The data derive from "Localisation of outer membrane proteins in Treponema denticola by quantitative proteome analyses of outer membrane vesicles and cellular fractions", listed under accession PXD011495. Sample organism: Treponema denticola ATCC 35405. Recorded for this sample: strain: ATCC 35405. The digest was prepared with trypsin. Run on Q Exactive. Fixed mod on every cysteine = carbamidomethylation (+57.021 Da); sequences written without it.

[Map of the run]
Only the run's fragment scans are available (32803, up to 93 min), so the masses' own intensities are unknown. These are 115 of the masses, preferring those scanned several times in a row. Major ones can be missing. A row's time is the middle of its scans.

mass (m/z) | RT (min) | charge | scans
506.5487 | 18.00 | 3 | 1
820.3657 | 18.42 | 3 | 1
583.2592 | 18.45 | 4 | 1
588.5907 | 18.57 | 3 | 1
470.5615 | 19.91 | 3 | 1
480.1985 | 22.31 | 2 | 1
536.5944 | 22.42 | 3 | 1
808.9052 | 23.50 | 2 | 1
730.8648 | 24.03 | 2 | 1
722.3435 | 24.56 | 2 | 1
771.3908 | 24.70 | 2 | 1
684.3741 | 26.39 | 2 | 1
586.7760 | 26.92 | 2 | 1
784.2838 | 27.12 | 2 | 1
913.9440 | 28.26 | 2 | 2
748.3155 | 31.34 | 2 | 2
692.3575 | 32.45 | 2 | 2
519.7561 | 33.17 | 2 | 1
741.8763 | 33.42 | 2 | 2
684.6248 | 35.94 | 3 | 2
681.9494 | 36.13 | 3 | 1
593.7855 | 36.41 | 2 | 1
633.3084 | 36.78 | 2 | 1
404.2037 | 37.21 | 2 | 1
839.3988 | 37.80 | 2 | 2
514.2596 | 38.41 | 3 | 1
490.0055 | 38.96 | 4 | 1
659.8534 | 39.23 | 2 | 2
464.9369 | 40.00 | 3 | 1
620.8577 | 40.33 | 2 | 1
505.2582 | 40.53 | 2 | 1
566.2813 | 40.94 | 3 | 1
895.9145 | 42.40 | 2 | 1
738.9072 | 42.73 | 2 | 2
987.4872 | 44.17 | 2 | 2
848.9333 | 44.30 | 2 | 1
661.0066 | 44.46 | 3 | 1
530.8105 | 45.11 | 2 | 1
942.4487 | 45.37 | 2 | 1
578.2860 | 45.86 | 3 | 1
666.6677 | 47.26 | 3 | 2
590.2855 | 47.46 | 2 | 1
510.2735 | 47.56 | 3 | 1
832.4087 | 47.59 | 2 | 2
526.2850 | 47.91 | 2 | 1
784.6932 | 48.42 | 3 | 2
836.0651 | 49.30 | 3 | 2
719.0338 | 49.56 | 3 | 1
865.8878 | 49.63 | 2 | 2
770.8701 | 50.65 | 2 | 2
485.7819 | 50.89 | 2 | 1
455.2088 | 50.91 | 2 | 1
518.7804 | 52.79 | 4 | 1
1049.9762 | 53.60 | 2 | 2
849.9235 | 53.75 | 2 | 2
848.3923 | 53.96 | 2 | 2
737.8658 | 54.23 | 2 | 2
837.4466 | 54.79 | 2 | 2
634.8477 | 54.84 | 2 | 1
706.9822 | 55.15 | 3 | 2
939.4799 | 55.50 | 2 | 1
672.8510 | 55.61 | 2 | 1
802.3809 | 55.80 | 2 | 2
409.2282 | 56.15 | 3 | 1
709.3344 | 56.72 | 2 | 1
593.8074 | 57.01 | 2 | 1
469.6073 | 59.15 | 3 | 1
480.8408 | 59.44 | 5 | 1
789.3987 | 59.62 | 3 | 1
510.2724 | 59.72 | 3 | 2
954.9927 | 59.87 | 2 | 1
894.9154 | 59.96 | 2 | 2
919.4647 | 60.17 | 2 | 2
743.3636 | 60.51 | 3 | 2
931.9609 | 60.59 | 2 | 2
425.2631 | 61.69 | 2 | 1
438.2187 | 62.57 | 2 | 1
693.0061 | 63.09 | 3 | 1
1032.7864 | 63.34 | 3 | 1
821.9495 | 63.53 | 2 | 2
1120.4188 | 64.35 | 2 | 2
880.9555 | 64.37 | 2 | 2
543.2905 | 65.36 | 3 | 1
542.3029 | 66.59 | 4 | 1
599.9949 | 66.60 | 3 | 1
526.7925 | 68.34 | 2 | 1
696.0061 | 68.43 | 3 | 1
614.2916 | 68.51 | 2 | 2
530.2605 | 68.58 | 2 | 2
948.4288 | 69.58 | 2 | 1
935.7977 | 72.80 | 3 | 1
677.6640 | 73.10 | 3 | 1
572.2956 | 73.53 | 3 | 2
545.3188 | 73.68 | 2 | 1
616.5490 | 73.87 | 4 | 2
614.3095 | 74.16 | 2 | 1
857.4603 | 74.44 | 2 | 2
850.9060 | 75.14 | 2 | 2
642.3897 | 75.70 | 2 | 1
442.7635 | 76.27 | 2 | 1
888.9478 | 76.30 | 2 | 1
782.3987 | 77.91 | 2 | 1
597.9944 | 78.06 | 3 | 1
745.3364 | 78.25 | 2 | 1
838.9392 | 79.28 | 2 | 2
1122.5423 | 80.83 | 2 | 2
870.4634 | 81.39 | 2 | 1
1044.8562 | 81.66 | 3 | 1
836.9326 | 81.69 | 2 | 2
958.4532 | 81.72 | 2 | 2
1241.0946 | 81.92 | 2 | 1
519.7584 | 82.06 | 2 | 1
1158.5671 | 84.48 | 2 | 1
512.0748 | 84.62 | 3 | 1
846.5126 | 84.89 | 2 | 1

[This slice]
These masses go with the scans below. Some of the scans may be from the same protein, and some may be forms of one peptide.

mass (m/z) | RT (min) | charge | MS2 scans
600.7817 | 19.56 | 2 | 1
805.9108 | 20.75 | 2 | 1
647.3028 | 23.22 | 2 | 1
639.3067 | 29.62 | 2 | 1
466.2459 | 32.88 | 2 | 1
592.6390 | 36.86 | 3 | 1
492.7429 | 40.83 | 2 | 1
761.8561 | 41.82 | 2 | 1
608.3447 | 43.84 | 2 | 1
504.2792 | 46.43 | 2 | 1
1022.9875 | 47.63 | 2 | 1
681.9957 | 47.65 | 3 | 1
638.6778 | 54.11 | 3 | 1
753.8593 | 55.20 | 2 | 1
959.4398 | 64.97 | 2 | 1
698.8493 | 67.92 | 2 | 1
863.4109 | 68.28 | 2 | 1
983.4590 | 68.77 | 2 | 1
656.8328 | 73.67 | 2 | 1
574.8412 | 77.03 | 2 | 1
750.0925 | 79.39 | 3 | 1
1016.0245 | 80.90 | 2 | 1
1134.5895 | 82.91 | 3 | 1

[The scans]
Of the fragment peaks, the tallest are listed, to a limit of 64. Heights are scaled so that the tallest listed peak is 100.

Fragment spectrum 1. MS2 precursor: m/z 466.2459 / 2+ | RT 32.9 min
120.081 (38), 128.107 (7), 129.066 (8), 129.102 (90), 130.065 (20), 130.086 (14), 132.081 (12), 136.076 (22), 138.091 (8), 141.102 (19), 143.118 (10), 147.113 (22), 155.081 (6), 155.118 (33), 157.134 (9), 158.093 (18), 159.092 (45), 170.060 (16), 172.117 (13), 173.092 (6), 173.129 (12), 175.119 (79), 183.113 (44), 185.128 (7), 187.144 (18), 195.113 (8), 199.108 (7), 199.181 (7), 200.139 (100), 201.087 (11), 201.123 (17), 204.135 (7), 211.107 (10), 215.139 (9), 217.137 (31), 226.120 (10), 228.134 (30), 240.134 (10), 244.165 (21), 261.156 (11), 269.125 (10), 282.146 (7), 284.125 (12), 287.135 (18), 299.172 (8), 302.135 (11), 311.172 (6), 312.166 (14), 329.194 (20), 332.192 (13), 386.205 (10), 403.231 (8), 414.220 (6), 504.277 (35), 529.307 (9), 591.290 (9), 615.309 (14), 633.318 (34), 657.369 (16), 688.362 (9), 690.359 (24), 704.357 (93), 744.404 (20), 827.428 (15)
Labelled peaks: 175.119 y1 +R, 403.231 y3 +VE, 504.277 y4 +T, 633.318 y5 +E, 704.357 y6 +A, 228.134 b2 +NL, 299.172 b3 +A, 158.093 y1-NH3, 287.135 y2-NH3, 386.205 y3-NH3, 615.309 y5-H2O, 211.107 b2-NH3, 282.146 b3-NH3, 200.139 a2, 284.125 int. AET-H2O, 302.135 int. AET
Top hit: NLAETVER
Match confidence: 99%

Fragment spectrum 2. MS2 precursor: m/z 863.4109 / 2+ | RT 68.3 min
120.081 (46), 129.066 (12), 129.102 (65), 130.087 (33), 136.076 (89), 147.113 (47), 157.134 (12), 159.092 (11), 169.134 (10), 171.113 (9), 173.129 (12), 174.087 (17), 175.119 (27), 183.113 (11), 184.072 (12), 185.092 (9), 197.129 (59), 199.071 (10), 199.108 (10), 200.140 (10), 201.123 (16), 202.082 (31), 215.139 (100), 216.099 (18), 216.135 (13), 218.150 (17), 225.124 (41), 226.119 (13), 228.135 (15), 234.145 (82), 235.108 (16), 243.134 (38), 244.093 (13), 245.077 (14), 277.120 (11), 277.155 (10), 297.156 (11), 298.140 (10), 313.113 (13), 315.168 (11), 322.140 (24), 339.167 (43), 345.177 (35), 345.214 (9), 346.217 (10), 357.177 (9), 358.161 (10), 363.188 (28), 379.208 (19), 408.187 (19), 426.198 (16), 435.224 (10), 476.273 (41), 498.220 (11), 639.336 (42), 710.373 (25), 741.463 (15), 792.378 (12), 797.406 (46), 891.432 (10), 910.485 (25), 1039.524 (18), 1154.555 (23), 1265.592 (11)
Labelled peaks: 147.113 y1 +K, 234.145 y2 +S, 363.188 y3 +E, 476.273 y4 +L, 639.336 y5 +Y, 710.373 y6 +A, 797.406 y7 +S, 910.485 y8 +L, 1039.524 y9 +E, 1154.555 y10 +D, 243.134 b2 +EL, 357.177 b3 +N, 129.102 y1-H2O, 130.087 y1-NH3, 216.135 y2-H2O, 345.177 y3-H2O, 1265.592 y11-NH3, 225.124 b2-H2O, 339.167 b3-H2O, 426.198 b4-H2O, 215.139 a2, 173.129 int. LS-CO, 174.087 int. NS-CO, 183.113 int. LS-H2O, 184.072 int. NS-H2O, 200.140 int. LN-CO, 201.123 int. LS, 202.082 int. NS, 216.099 int. SQ, 228.135 int. LN, 235.108 int. AY, 244.093 int. QD, 245.077 int. DE, 277.155 int. YL, 297.156 int. LNS-H2O, 315.168 int. LNS, 322.140 int. SAY, 358.161 int. DEL, 435.224 int. LSAY, 136.076 imm(Y)
Top hit: ELNSQDELSAYLESK
Match confidence: 99%

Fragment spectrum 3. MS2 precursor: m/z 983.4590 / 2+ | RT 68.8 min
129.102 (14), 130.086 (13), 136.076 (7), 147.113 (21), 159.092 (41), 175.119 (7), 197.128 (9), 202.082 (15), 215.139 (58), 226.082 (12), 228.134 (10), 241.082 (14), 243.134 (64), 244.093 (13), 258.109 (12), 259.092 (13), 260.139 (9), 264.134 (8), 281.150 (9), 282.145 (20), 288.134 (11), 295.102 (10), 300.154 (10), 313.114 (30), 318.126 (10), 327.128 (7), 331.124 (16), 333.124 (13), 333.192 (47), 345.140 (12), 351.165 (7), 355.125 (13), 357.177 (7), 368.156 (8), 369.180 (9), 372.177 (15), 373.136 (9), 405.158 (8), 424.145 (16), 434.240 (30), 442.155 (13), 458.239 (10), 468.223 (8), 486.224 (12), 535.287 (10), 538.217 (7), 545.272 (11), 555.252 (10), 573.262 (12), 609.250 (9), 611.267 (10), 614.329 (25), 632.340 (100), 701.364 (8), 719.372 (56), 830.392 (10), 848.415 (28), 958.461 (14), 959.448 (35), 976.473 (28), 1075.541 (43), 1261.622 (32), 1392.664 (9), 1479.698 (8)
Labelled peaks: no ion series assigned
Top hit: no reliable match

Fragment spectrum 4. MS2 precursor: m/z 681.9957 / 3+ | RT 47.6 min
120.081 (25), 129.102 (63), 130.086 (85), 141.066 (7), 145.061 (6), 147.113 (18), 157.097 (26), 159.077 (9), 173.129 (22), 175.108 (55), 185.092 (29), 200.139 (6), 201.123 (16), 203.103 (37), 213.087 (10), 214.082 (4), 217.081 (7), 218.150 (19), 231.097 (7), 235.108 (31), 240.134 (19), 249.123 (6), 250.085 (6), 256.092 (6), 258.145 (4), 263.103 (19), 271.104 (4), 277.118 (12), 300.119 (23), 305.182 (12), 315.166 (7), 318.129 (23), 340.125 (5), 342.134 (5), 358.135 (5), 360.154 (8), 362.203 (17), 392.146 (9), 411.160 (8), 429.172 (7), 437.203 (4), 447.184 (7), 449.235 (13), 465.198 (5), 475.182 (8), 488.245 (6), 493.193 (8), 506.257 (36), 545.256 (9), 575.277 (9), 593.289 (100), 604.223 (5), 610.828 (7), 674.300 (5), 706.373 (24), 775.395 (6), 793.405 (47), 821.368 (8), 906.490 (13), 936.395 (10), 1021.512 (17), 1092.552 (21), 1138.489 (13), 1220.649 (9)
Labelled peaks: 147.113 y1 +K, 218.150 y2 +A, 305.182 y3 +S, 362.203 y4 +G, 449.235 y5 +S, 506.257 y6 +G, 593.289 y7 +S, 706.373 y8 +I, 793.405 y9 +S, 906.490 y10 +I, 1021.512 y11 +D, 1092.552 y12 +A, 1220.649 y13 +K, 610.828 y13²⁺, 203.103 b2 +TT, 318.129 b3 +D, 465.198 b4 +F, 1138.489 b10, 129.102 y1-H2O, 130.086 y1-NH3, 200.139 y2-H2O, 201.123 y2-NH3, 488.245 y6-H2O, 575.277 y7-H2O, 775.395 y9-H2O, 185.092 b2-H2O, 300.119 b3-H2O, 447.184 b4-H2O, 175.108 a2, 437.203 a4, 141.066 int. SA-H2O, 145.061 int. SG, 159.077 int. SA, 213.087 int. ET-H2O, 217.081 int. TD, 231.097 int. ET, 235.108 int. DF-CO, 240.134 int. EK-H2O, 249.123 int. FE-CO, 258.145 int. EK, 263.103 int. DF, 277.118 int. FE, 315.166 int. KAD, 392.146 int. DFE, 493.193 int. TDFE, 120.081 imm(F)
Top hit: TTDFETEKADISISGSGSAK
Match confidence: 99%

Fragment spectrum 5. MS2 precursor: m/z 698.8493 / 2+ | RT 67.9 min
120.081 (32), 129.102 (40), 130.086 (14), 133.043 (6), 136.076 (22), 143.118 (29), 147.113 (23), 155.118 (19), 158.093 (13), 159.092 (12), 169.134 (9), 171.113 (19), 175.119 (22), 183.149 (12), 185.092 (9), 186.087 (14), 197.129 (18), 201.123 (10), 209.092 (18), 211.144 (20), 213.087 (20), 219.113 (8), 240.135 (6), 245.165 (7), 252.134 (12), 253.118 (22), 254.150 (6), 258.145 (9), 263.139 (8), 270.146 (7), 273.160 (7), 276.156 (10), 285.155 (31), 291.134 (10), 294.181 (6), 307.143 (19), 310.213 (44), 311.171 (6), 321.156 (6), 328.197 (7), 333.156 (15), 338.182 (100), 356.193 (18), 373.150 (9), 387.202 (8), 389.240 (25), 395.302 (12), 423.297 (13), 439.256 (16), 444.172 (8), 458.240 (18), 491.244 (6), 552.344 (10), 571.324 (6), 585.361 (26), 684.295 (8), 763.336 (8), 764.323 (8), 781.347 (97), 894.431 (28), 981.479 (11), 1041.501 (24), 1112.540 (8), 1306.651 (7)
Labelled peaks: 175.119 y1 +R, 338.182 y2 +Y, 684.295 y6, 781.347 y7 +P, 894.431 y8 +L, 1041.501 y9 +F, 1112.540 y10 +A, 171.113 b2 +GL, 285.155 b3 +N, 356.193 b4 +A, 158.093 y1-NH3, 321.156 y2-NH3, 763.336 y7-H2O, 764.323 y7-NH3, 143.118 a2, 328.197 a4, 183.149 int. LP-CO, 185.092 int. PS, 186.087 int. NA, 211.144 int. LP, 219.113 int. AF, 333.156 int. NAF, 444.172 int. PSSGD, 120.081 imm(F), 136.076 imm(Y)
Top hit: GLNAFLPSSGDYR
Match confidence: 99%

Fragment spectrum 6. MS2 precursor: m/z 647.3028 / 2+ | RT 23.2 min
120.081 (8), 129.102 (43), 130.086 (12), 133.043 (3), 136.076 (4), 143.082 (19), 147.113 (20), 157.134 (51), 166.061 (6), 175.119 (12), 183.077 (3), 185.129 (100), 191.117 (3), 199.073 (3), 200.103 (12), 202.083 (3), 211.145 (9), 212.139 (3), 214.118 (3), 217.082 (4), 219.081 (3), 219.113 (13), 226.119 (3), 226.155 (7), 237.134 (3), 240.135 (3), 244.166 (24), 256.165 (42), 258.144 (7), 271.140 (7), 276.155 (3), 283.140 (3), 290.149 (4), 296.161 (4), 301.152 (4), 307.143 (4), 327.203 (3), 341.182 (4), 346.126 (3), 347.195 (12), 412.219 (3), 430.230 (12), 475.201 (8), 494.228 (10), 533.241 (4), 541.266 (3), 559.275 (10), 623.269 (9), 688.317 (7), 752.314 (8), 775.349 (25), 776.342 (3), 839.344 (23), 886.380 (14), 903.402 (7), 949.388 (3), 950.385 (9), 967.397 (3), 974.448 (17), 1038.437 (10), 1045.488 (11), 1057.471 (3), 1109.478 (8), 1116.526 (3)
Labelled peaks: 147.113 y1 +K, 276.155 y2 +E, 347.195 y3 +A, 494.228 y4 +M[Oxidation], 623.269 y5 +E, 752.314 y6 +E, 839.344 y7 +S, 967.397 y8 +Q, 1038.437 y9 +A, 1109.478 y10 +A, 185.129 b2 +LA, 256.165 b3 +A, 327.203 b4 +A, 129.102 y1-H2O, 130.086 y1-NH3, 258.144 y2-H2O, 430.230 y4-CH4SO, 559.275 y5-CH4SO, 688.317 y6-CH4SO, 775.349 y7-CH4SO, 903.402 y8-CH4SO, 949.388 y8-H2O, 950.385 y8-NH3, 475.201 y8-H2O²⁺, 974.448 y9-CH4SO, 157.134 a2, 143.082 int. AA, 199.073 int. SE-H2O, 200.103 int. AQ, 214.118 int. AAA, 217.082 int. SE, 219.081 int. M[Oxidation]A, 271.140 int. AAQ, 346.126 int. SEE
Top hit: LAAAQSEEM[Oxidation]AEK
Match confidence: 99%

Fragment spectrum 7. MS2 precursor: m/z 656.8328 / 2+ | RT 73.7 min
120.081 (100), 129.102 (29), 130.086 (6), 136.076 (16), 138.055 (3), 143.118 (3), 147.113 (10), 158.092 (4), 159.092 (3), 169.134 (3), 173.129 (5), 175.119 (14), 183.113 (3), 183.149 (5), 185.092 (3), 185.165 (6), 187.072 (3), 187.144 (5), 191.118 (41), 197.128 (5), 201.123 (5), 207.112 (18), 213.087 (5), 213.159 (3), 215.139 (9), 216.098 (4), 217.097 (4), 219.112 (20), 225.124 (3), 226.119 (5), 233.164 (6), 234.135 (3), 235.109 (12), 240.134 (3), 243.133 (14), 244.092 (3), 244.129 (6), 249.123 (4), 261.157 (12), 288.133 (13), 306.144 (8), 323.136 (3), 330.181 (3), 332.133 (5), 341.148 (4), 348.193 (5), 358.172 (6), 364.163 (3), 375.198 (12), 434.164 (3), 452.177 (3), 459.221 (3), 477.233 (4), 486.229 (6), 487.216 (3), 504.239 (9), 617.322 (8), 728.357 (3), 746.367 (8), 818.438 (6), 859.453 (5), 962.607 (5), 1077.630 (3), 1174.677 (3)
Labelled peaks: 147.113 y1 +K, 261.157 y2 +N, 375.198 y3 +N, 504.239 y4 +E, 617.322 y5 +I, 746.367 y6 +E, 859.453 y7 +L, 219.112 b2 +AF, 306.144 b3 +S, 129.102 y1-H2O, 130.086 y1-NH3, 244.129 y2-NH3, 358.172 y3-NH3, 486.229 y4-H2O, 487.216 y4-NH3, 728.357 y6-H2O, 288.133 b3-H2O, 191.118 a2, 207.112 int. FS-CO, 215.139 int. LE-CO, 216.098 int. EN-CO, 217.097 int. FS-H2O, 225.124 int. LE-H2O, 235.109 int. FS, 243.133 int. LE, 244.092 int. EN, 330.181 int. SFL-H2O, 348.193 int. SFL, 477.233 int. SFLE, 120.081 imm(F)
Top hit: AFSFLEIENNK as its M+1 isotope
Match confidence: 99%

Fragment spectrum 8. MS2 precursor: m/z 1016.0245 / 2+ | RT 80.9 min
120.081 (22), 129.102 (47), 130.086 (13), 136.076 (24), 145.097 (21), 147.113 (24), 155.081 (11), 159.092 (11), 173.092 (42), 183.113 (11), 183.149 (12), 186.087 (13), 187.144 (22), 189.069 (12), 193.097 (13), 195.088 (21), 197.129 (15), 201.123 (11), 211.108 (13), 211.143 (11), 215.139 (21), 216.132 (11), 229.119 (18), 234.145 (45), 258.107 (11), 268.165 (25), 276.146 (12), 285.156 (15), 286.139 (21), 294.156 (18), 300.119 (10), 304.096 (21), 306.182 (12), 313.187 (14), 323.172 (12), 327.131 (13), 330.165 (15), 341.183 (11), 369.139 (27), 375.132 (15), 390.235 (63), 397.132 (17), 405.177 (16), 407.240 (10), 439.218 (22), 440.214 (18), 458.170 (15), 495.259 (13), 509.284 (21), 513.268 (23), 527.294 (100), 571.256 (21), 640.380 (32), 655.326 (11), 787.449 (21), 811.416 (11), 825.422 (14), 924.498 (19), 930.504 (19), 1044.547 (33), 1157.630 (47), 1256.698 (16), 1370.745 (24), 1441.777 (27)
Labelled peaks: no ion series assigned
Top hit: unassigned

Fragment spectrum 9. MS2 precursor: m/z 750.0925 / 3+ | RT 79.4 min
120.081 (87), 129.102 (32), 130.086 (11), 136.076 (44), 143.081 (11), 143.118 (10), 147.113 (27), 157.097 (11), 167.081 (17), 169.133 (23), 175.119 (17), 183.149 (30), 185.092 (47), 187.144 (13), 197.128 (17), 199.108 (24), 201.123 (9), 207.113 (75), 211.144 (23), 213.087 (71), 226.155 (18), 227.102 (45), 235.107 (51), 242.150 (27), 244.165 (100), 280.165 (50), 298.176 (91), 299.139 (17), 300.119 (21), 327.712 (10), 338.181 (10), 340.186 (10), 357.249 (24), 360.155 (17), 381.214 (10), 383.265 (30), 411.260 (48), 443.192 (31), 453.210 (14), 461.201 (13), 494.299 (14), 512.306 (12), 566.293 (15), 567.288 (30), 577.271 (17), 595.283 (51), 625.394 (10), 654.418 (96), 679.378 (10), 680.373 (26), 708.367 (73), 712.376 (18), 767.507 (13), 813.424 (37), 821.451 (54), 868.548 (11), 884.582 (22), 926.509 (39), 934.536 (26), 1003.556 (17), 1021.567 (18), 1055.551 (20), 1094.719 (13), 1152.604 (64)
Labelled peaks: 147.113 y1 +K, 244.165 y2 +P, 357.249 y3 +L, 654.418 y6 +PSI, 327.712 y6²⁺, 767.507 y7 +I, 868.548 y8 +T, 143.081 b2 +AA, 595.283 b6, 708.367 b7 +I, 821.451 b8 +L, 934.536 b9 +L, 1021.567 b10 +S, 129.102 y1-H2O, 130.086 y1-NH3, 226.155 y2-H2O, 577.271 b6-H2O, 1003.556 b10-H2O, 567.288 a6, 680.373 a7, 280.165 int. LSP-H2O, 298.176 int. LSP, 300.119 int. SPD, 338.181 int. SHI, 360.155 int. PDF, 411.260 int. LLSP, 453.210 int. LDSH, 461.201 int. PDFT, 120.081 imm(F)
Top hit: AALDSHILLSPDFTIPSILPK
Match confidence: 99%

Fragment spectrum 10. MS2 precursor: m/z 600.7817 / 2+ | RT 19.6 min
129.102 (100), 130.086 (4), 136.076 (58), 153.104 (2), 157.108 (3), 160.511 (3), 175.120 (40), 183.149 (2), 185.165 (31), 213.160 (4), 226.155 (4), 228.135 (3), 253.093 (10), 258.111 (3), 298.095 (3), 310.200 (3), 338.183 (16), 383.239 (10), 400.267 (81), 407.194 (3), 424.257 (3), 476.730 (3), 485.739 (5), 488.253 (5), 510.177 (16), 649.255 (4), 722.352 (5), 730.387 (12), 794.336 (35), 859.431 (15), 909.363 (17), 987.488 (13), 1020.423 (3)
Labelled peaks: no ion series assigned
Top hit: unassigned

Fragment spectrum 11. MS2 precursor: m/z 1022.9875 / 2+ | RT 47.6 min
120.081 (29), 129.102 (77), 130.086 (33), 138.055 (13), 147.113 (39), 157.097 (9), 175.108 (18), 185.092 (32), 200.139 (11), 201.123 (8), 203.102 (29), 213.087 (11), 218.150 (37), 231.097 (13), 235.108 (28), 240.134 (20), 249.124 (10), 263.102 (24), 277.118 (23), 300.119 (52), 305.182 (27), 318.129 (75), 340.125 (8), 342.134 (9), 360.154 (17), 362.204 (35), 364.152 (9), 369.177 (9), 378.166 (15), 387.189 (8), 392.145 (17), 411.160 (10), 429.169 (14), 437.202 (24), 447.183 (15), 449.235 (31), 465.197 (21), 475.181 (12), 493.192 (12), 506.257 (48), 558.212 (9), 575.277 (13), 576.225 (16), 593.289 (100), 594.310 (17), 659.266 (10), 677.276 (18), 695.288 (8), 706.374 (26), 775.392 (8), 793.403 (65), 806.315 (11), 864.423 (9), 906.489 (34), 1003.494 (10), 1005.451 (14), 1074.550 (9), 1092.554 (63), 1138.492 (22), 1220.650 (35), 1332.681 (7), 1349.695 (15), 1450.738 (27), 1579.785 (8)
Labelled peaks: 147.113 y1 +K, 218.150 y2 +A, 305.182 y3 +S, 362.204 y4 +G, 449.235 y5 +S, 506.257 y6 +G, 593.289 y7 +S, 706.374 y8 +I, 793.403 y9 +S, 906.489 y10 +I, 1092.554 y12 +AD, 1220.650 y13 +K, 1349.695 y14 +E, 1450.738 y15 +T, 1579.785 y16 +E, 203.102 b2 +TT, 318.129 b3 +D, 465.197 b4 +F, 695.288 b6 +ET, 1138.492 b10, 129.102 y1-H2O, 130.086 y1-NH3, 200.139 y2-H2O, 201.123 y2-NH3, 575.277 y7-H2O, 775.392 y9-H2O, 1074.550 y12-H2O, 185.092 b2-H2O, 300.119 b3-H2O, 447.183 b4-H2O, 576.225 b5-H2O, 677.276 b6-H2O, 806.315 b7-H2O, 1005.451 b9-H2O, 175.108 a2, 437.202 a4, 213.087 int. ET-H2O, 231.097 int. ET, 235.108 int. DF-CO, 249.124 int. FE-CO, 263.102 int. DF, 277.118 int. FE, 360.154 int. FET-H2O, 364.152 int. TDF, 378.166 int. FET, 387.189 int. ADIS, 392.145 int. DFE, 493.192 int. TDFE, 120.081 imm(F)
Top hit: TTDFETEKADISISGSGSAK as its M+1 isotope
Match confidence: 99%

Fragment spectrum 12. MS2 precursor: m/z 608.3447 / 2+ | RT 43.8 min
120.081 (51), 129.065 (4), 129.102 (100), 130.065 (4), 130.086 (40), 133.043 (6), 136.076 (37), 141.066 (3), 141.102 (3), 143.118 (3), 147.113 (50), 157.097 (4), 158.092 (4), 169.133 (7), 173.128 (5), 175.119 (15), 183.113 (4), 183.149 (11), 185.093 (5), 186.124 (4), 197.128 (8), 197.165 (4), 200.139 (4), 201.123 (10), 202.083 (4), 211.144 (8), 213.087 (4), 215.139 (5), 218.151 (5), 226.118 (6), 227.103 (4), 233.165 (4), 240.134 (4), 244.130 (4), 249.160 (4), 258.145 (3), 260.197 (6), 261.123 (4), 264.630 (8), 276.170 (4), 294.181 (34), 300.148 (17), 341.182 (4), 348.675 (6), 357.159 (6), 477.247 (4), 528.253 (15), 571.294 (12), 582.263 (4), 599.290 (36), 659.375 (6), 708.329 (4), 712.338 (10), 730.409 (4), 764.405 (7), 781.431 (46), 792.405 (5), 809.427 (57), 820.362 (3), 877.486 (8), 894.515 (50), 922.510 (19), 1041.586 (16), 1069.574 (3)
Labelled peaks: 147.113 y1 +K, 294.181 y2 +F, 528.253 b4, 599.290 b5 +A, 300.148 b5²⁺, 348.675 b6²⁺ +P, 809.427 b7 +L, 922.510 b8 +I, 1069.574 b9 +F, 129.102 y1-H2O, 130.086 y1-NH3, 276.170 y2-H2O, 582.263 b5-NH3, 792.405 b7-NH3, 571.294 a5, 781.431 a7, 894.515 a8, 1041.586 a9, 183.149 int. PL-CO, 211.144 int. PL, 120.081 imm(F)
Top hit: RENQAPLIFK
Match confidence: 99%

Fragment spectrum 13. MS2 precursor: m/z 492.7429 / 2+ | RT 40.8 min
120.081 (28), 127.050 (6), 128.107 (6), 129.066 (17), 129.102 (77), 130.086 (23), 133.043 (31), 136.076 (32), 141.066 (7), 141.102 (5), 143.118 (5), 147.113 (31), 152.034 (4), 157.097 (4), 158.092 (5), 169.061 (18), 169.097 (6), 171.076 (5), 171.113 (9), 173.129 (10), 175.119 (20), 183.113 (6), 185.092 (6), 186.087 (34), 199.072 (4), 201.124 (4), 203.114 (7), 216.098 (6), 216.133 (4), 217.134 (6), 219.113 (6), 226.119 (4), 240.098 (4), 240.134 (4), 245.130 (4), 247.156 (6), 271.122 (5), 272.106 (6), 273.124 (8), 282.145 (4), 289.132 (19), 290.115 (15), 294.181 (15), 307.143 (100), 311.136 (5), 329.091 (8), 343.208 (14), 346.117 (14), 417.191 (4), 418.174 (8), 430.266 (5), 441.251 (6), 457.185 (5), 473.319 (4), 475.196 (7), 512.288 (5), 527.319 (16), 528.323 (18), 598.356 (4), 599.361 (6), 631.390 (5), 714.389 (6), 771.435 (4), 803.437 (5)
Labelled peaks: 147.113 y1 +K, 294.181 y2 +F, 441.251 y3 +F, 512.288 y4 +A, 216.098 b2 +TN, 129.102 y1-H2O, 130.086 y1-NH3, 199.072 b2-NH3, 120.081 imm(F)
Top hit: TNEQAFFK
Match confidence: 85%

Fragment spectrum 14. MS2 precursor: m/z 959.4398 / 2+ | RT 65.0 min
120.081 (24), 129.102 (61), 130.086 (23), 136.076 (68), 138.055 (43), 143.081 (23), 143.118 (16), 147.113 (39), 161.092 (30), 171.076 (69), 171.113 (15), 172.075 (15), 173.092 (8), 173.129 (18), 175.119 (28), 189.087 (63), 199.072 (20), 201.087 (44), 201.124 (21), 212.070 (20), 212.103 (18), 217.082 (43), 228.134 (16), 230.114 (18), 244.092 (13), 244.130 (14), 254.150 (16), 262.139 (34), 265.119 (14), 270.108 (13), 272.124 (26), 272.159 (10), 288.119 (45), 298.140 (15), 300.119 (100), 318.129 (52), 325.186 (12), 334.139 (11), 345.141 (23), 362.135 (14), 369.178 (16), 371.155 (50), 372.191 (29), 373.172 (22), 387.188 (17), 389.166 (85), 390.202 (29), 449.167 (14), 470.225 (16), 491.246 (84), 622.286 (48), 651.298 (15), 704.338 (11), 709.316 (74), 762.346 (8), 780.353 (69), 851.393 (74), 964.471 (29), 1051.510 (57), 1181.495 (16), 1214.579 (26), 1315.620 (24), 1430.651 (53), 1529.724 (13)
Labelled peaks: 147.113 y1 +K, 262.139 y2 +D, 390.202 y3 +Q, 491.246 y4 +T, 622.286 y5 +M, 709.316 y6 +S, 780.353 y7 +A, 851.393 y8 +A, 964.471 y9 +L, 1051.510 y10 +S, 1214.579 y11 +Y, 1315.620 y12 +T, 1430.651 y13 +D, 1529.724 y14 +V, 189.087 b2 +TS, 318.129 b3 +E, 389.166 b4 +A, 129.102 y1-H2O, 130.086 y1-NH3, 244.130 y2-H2O, 372.191 y3-H2O, 373.172 y3-NH3, 762.346 y7-H2O, 171.076 b2-H2O, 300.119 b3-H2O, 371.155 b4-H2O, 470.225 b5-H2O, 161.092 a2, 143.081 int. AA, 143.118 int. AV-CO, 171.113 int. AV, 173.092 int. EA-CO, 173.129 int. SL-CO, 199.072 int. SE-H2O, 201.087 int. EA, 201.124 int. SL, 212.103 int. TQ-H2O, 217.082 int. SE, 230.114 int. TQ, 244.092 int. QD, 254.150 int. SLA-H2O, 265.119 int. TY, 270.108 int. SEA-H2O, 272.159 int. SLA, 288.119 int. SEA, 345.141 int. TQD, 387.188 int. SEAV, 136.076 imm(Y)
Top hit: TSEAVDTYSLAASMTQDK
Match confidence: 99%

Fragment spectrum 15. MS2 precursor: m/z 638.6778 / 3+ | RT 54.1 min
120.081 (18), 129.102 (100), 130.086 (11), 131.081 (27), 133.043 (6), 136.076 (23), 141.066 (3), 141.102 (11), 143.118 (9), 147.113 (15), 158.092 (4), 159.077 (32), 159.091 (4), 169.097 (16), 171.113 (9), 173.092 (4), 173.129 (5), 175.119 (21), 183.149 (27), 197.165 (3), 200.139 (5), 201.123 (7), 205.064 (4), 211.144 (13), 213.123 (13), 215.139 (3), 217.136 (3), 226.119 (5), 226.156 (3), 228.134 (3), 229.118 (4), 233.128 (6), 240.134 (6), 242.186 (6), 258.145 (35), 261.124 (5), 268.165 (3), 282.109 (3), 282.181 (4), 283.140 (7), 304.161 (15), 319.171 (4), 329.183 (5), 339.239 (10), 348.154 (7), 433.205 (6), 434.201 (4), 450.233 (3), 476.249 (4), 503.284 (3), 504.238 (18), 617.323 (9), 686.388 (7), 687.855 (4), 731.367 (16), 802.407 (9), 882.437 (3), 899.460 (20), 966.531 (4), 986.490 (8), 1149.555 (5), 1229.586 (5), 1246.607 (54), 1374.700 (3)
Labelled peaks: 175.119 y1 +R, 304.161 y2 +E, 433.205 y3 +E, 504.238 y4 +A, 617.323 y5 +L, 731.367 y6 +N, 802.407 y7 +A, 899.460 y8 +P, 450.233 y8²⁺, 986.490 y9 +S, 1149.555 y10 +Y, 1246.607 y11 +P, 1374.700 y12 +K, 687.855 y12²⁺, 159.077 b2 +SA, 258.145 b3 +V, 329.183 b4 +A, 158.092 y1-NH3, 882.437 y8-NH3, 1229.586 y11-NH3, 141.066 b2-H2O, 240.134 b3-H2O, 131.081 a2, 141.102 int. AP-CO, 143.118 int. AV-CO, 169.097 int. AP, 171.113 int. AV, 183.149 int. PI-CO, 200.139 int. NL-CO, 211.144 int. PI, 226.156 int. KP, 228.134 int. NL, 233.128 int. PY-CO, 242.186 int. IK, 261.124 int. PY, 268.165 int. VAP, 282.181 int. API, 283.140 int. PAN, 339.239 int. PIK, 348.154 int. PYS, 476.249 int. KPYS, 686.388 int. PIKPYS, 136.076 imm(Y)
Top hit: SAVAPIKPYSPANLAEER as its M+1 isotope
Match confidence: 99%

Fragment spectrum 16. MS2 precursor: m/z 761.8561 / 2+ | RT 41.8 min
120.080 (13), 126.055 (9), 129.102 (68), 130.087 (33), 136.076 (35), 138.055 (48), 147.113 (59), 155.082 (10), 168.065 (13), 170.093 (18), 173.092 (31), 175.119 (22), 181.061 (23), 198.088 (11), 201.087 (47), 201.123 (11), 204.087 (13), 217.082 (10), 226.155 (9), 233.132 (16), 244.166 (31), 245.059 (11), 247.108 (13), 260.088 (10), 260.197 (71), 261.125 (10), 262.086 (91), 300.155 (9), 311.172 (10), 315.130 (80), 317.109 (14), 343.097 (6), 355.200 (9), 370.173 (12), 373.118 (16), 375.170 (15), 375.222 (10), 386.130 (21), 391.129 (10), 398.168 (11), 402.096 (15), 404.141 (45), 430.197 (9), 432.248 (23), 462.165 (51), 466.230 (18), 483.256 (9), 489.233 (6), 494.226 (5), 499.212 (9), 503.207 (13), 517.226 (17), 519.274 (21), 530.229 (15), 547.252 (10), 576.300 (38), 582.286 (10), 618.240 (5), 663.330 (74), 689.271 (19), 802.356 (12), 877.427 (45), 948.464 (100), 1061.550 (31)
Labelled peaks: 147.113 y1 +K, 260.197 y2 +I, 375.222 y3 +D, 432.248 y4 +G, 519.274 y5 +S, 576.300 y6 +G, 663.330 y7 +S, 877.427 y9 +DV, 948.464 y10 +A, 1061.550 y11 +I, 201.087 b2 +AE, 315.130 b3 +N, 462.165 b4 +M[Oxidation], 129.102 y1-H2O, 130.087 y1-NH3, 398.168 b4-CH4SO, 582.286 b6-CH4SO, 173.092 a2, 233.132 int. M[Oxidation]I-CO, 260.088 int. SGD, 261.125 int. M[Oxidation]I, 262.086 int. NM[Oxidation], 300.155 int. IAD, 317.109 int. GSGD, 373.118 int. ENM[Oxidation]-H2O, 375.170 int. NM[Oxidation]I, 391.129 int. ENM[Oxidation]
Top hit: AENM[Oxidation]IADVSGSGDIK
Match confidence: 99%

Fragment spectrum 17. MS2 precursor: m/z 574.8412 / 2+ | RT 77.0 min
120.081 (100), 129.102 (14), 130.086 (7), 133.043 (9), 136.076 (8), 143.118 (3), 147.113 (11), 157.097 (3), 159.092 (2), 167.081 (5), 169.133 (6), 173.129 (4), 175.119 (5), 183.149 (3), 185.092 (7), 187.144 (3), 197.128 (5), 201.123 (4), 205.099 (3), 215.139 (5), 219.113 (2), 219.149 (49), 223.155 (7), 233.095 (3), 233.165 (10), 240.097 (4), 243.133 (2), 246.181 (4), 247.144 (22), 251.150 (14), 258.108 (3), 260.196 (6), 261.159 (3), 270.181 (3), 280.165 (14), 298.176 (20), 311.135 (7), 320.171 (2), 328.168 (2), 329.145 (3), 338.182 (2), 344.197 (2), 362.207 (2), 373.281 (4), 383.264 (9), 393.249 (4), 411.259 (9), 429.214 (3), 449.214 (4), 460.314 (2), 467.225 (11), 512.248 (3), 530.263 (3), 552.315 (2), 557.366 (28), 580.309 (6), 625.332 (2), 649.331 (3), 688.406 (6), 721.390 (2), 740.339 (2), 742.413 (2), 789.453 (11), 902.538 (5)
Labelled peaks: 147.113 y1 +K, 260.196 y2 +I, 373.281 y3 +L, 460.314 y4 +S, 557.366 y5 +P, 688.406 y6 +M, 789.453 y7 +T, 902.538 y8 +I, 247.144 b2 +VF, 129.102 y1-H2O, 130.086 y1-NH3, 270.181 y5-H2O²⁺, 219.149 a2, 157.097 int. PS-CO, 167.081 int. PS-H2O, 173.129 int. SL-CO, 185.092 int. PS, 187.144 int. IT-CO, 197.128 int. IT-H2O, 201.123 int. SL, 205.099 int. TM-CO, 215.139 int. IT, 233.095 int. TM, 233.165 int. FI-CO, 261.159 int. FI, 280.165 int. PSL-H2O, 298.176 int. PSL, 344.197 int. FIT-H2O, 362.207 int. FIT, 411.259 int. PSLI, 429.214 int. MPSL, 120.081 imm(F)
Top hit: VFITMPSLIK
Match confidence: 99%

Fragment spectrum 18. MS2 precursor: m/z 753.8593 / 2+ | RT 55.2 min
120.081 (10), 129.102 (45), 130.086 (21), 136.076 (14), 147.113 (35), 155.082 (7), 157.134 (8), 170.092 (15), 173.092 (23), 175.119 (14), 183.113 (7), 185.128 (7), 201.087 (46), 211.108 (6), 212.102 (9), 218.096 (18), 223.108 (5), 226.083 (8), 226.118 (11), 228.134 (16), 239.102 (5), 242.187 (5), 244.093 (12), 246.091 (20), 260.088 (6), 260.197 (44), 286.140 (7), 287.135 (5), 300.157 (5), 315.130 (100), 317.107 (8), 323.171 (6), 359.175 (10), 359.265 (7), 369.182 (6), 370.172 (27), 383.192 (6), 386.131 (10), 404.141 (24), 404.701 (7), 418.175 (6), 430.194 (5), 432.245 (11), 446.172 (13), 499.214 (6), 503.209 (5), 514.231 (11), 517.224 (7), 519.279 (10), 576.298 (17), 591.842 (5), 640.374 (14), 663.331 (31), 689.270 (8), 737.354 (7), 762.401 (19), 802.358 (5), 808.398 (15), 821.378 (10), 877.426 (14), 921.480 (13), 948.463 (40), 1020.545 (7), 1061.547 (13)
Compared with scan 16, the neutral mass is about 15.99 Da lighter. The peaks in common include that scan's y2, y4, y5, y6, y7, y9, y10 and y11. Shifted by that mass: scan 16's b4 to 446.172.
Labelled peaks: 147.113 y1 +K, 260.197 y2 +I, 432.245 y4 +GD, 519.279 y5 +S, 576.298 y6 +G, 663.331 y7 +S, 762.401 y8 +V, 877.426 y9 +D, 948.463 y10 +A, 1061.547 y11 +I, 201.087 b2 +AE, 315.130 b3 +N, 446.172 b4 +M, 129.102 y1-H2O, 130.086 y1-NH3, 242.187 y2-H2O, 173.092 a2, 287.135 a3, 418.175 a4, 157.134 int. IA-CO, 185.128 int. IA, 218.096 int. NM-CO, 226.083 int. EN-H2O, 244.093 int. EN, 246.091 int. NM, 260.088 int. SGD, 286.140 int. ADV, 300.157 int. IAD, 317.107 int. GSGD, 359.175 int. NMI
Top hit: AENMIADVSGSGDIK
Match confidence: 99%

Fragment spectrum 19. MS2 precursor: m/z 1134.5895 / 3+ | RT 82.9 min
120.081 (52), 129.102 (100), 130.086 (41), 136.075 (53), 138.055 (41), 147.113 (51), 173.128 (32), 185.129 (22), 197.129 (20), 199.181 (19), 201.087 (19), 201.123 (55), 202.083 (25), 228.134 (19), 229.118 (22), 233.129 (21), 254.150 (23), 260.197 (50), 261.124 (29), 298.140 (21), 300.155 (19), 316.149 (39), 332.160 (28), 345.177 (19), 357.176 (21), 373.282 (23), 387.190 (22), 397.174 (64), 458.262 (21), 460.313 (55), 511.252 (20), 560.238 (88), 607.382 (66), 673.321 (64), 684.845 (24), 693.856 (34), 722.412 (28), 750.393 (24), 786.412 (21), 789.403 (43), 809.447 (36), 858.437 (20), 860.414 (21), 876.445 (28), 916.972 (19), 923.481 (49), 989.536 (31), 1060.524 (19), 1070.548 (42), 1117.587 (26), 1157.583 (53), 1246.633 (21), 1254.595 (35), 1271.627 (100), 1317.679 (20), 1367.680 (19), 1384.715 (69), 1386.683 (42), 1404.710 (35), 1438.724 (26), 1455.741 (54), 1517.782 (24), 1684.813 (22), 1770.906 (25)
Labelled peaks: 147.113 y1 +K, 260.197 y2 +L, 373.282 y3 +L, 460.313 y4 +S, 607.382 y5 +F, 722.412 y6 +D, 809.447 y7 +S, 923.481 y8 +N, 1070.548 y9 +F, 1157.583 y10 +S, 1271.627 y11 +N, 1384.715 y12 +L, 1455.741 y13 +A, 1770.906 y16 +SDI, 458.262 b4, 789.403 b7 +PYA, 876.445 b8 +S, 989.536 b9 +L, 1117.587 b11 +GA, 1246.633 b12 +E, 1317.679 b13 +A, 1404.710 b14 +S, 1517.782 b15 +I, 916.972 b18²⁺ +LSD, 129.102 y1-H2O, 130.086 y1-NH3, 1254.595 y11-NH3, 1367.680 y12-NH3, 1438.724 y13-NH3, 858.437 b8-H2O, 1386.683 b14-H2O, 693.856 b14-H2O²⁺, 750.393 b15-H2O²⁺, 173.128 int. SL-CO, 185.129 int. IA, 201.087 int. AE, 201.123 int. SL, 202.083 int. NS, 228.134 int. LN, 229.118 int. DI, 233.129 int. PY-CO, 261.124 int. PY, 298.140 int. LSD-H2O, 300.155 int. DIA, 316.149 int. LSD, 332.160 int. PYA, 345.177 int. KDT, 387.190 int. SDIA, 120.081 imm(F), 136.075 imm(Y)
Top hit: LKDTPYASLGAEASILSDIALNSFNSDFSLLK as its M+1 isotope
Match confidence: 99%

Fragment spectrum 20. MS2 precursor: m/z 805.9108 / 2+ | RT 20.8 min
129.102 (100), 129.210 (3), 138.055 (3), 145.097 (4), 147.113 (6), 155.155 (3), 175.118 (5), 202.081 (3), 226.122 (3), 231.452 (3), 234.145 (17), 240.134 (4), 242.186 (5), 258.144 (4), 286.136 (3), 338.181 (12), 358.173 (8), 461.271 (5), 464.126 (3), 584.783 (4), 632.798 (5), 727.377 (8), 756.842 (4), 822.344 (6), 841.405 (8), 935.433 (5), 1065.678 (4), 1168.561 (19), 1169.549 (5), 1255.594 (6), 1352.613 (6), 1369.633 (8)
Labelled peaks: 147.113 y1 +K, 234.145 y2 +S, 461.271 y4 +NI, 727.377 y6 +HE, 1168.561 y10, 584.783 y10²⁺, 1255.594 y11 +S, 1369.633 y12 +N, 242.186 b2 +LK, 632.798 b11²⁺, 129.102 y1-H2O, 1352.613 y12-NH3
Top hit: LKNSPSQEHENISK
Match confidence: 99%

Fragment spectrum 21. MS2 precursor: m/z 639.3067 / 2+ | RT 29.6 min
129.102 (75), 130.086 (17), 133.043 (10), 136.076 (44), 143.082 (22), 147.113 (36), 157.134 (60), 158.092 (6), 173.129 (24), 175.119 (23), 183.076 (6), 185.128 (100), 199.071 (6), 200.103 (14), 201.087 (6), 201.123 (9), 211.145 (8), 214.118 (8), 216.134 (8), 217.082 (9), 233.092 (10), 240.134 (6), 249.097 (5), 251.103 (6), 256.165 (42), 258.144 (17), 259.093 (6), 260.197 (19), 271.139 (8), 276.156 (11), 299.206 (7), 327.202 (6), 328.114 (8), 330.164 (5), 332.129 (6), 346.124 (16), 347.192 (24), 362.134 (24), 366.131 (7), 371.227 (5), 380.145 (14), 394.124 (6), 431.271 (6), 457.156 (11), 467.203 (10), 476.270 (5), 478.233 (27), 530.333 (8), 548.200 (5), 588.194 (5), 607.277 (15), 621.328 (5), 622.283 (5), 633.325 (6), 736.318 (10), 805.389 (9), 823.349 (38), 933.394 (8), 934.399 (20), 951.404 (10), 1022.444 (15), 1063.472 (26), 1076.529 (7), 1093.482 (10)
Compared with scan 6, the neutral mass is about 15.99 Da lighter. The peaks in common include scan 6's b2, b3, b4, y1, y2 and y3. Moved by the same mass: scan 6's y4 to 478.233, y5 to 607.277, y6 to 736.318, y7 to 823.349, y8 to 951.404.
Labelled peaks: 147.113 y1 +K, 276.156 y2 +E, 347.192 y3 +A, 478.233 y4 +M, 607.277 y5 +E, 736.318 y6 +E, 823.349 y7 +S, 951.404 y8 +Q, 1022.444 y9 +A, 1093.482 y10 +A, 185.128 b2 +LA, 256.165 b3 +A, 327.202 b4 +A, 129.102 y1-H2O, 130.086 y1-NH3, 258.144 y2-H2O, 330.164 y3-NH3, 933.394 y8-H2O, 467.203 y8-H2O²⁺, 157.134 a2, 299.206 a4, 143.082 int. AA, 183.076 int. AE-H2O, 199.071 int. SE-H2O, 200.103 int. AQ, 201.087 int. AE, 214.118 int. AAA, 217.082 int. SE, 259.093 int. EE, 271.139 int. AAQ, 328.114 int. SEE-H2O, 332.129 int. EMA, 346.124 int. SEE
Top hit: LAAAQSEEMAEK
Match confidence: 99%

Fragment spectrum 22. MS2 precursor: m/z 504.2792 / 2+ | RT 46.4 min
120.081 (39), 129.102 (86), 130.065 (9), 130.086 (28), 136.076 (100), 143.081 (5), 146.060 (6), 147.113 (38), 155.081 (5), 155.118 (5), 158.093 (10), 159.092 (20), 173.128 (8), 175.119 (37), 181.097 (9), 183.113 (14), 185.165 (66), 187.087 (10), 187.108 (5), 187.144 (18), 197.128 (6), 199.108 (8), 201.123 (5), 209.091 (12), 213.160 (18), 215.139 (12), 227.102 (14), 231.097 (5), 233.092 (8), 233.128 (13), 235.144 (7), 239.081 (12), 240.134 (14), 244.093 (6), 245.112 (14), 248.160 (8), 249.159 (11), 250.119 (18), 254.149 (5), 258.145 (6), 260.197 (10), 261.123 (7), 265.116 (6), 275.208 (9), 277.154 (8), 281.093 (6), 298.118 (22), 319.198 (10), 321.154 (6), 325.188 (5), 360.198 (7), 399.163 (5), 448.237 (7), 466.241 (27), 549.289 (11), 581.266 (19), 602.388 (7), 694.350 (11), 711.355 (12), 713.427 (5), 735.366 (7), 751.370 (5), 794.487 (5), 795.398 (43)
Labelled peaks: 175.119 y1 +R, 466.241 y3 +QY, 581.266 y4 +D, 694.350 y5 +I, 795.398 y6 +T, 213.160 b2 +VI, 158.093 y1-NH3, 321.154 y2-NH3, 185.165 a2, 136.076 imm(Y)
Top hit: VITIDQYR
Match confidence: 99%

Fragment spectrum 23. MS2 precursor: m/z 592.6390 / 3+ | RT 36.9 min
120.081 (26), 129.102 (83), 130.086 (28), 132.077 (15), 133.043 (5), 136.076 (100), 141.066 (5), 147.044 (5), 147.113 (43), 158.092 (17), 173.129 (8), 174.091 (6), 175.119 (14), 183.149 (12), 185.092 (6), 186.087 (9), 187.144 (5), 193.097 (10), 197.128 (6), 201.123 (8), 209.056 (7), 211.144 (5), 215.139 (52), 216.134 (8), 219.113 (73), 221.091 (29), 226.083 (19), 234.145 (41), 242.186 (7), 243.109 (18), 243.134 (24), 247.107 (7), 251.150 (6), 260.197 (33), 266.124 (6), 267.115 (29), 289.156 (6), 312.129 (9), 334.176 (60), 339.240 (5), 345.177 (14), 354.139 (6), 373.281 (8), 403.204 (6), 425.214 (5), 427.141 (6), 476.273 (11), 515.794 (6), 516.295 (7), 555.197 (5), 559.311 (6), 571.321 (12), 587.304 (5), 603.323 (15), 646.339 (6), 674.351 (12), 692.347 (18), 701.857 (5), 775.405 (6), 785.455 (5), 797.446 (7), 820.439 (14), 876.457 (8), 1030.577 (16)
Labelled peaks: 147.113 y1 +K, 234.145 y2 +S, 476.273 y4 +IE, 692.347 y6 +TD, 820.439 y7 +K, 1030.577 y9 +PI, 515.794 y9²⁺, 559.311 y10²⁺ +S, 646.339 y12²⁺ +SS, 243.134 b2 +LE, 129.102 y1-H2O, 130.086 y1-NH3, 216.134 y2-H2O, 345.177 y3-H2O, 701.857 y13-NH3²⁺, 215.139 a2, 339.240 int. PIK, 516.295 y9²⁺ 13C
Top hit: LENQSSSPIKTDIESK
Match confidence: 99%

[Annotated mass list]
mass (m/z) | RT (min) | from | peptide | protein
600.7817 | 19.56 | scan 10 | unknown | -
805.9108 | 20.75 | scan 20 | LKNSPSQEHENISK | flhF
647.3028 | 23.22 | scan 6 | LAAAQSEEM[Oxidation]AEK | flhF
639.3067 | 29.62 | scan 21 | LAAAQSEEMAEK | flhF
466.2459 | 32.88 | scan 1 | NLAETVER | flhF
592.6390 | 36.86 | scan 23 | LENQSSSPIKTDIESK | flhF
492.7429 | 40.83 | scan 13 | TNEQAFFK | Lipoprotein, putative (Q73M54)
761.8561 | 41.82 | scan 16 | AENM[Oxidation]IADVSGSGDIK | Putative auto-transporter adhesin head GIN domain-containing protein (Q73P97)
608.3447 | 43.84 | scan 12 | RENQAPLIFK | Uncharacterized protein (Q73K46)
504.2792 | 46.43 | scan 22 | VITIDQYR | flhF
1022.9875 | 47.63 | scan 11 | TTDFETEKADISISGSGSAK as its M+1 isotope | Putative auto-transporter adhesin head GIN domain-containing protein (Q73P97)
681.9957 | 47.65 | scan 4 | TTDFETEKADISISGSGSAK | Putative auto-transporter adhesin head GIN domain-containing protein (Q73P97)
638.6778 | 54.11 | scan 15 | SAVAPIKPYSPANLAEER as its M+1 isotope | flhF
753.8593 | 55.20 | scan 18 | AENMIADVSGSGDIK | Putative auto-transporter adhesin head GIN domain-containing protein (Q73P97)
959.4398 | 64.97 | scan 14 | TSEAVDTYSLAASMTQDK | Lipoprotein, putative (Q73M54)
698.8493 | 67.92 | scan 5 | GLNAFLPSSGDYR | Uncharacterized protein (Q73K46)
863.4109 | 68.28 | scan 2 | ELNSQDELSAYLESK | Lipoprotein, putative (Q73M54)
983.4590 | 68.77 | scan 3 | unknown | -
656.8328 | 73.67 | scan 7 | AFSFLEIENNK as its M+1 isotope | Uncharacterized protein (Q73K46)
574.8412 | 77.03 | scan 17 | VFITMPSLIK | Putative auto-transporter adhesin head GIN domain-containing protein (Q73P97)
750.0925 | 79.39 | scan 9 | AALDSHILLSPDFTIPSILPK | Uncharacterized protein (Q73K46)
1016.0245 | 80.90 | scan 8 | unknown | -
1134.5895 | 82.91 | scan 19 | LKDTPYASLGAEASILSDIALNSFNSDFSLLK as its M+1 isotope | Lipoprotein, putative (Q73M54)

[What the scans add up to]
- Scans 1, 6, 15, 20, 21, 22 and 23: 6 peptides of Flagellar biosynthesis protein FlhF (flhF, Q3V8B4). These scans cover residues 74-91, 97-108, 116-131, 135-142, 149-162 and 267-274 of its 446 residues.
- Scans 2, 13, 14 and 19: 4 peptides of Lipoprotein, putative (TDE_1656, Q73M54). These scans cover residues 23-30, 121-152, 318-332 and 485-502 of its 553 residues.
- Scans 4, 11, 16, 17 and 18: 3 peptides of Putative auto-transporter adhesin head GIN domain-containing protein (TDE_0902, Q73P97). These scans cover residues 112-121 and 178-212 of its 250 residues.
- Scans 5, 7, 9 and 12: 4 peptides of Uncharacterized protein (TDE_2376, Q73K46). These scans cover residues 46-55, 61-73, 97-107 and 247-267 of its 288 residues.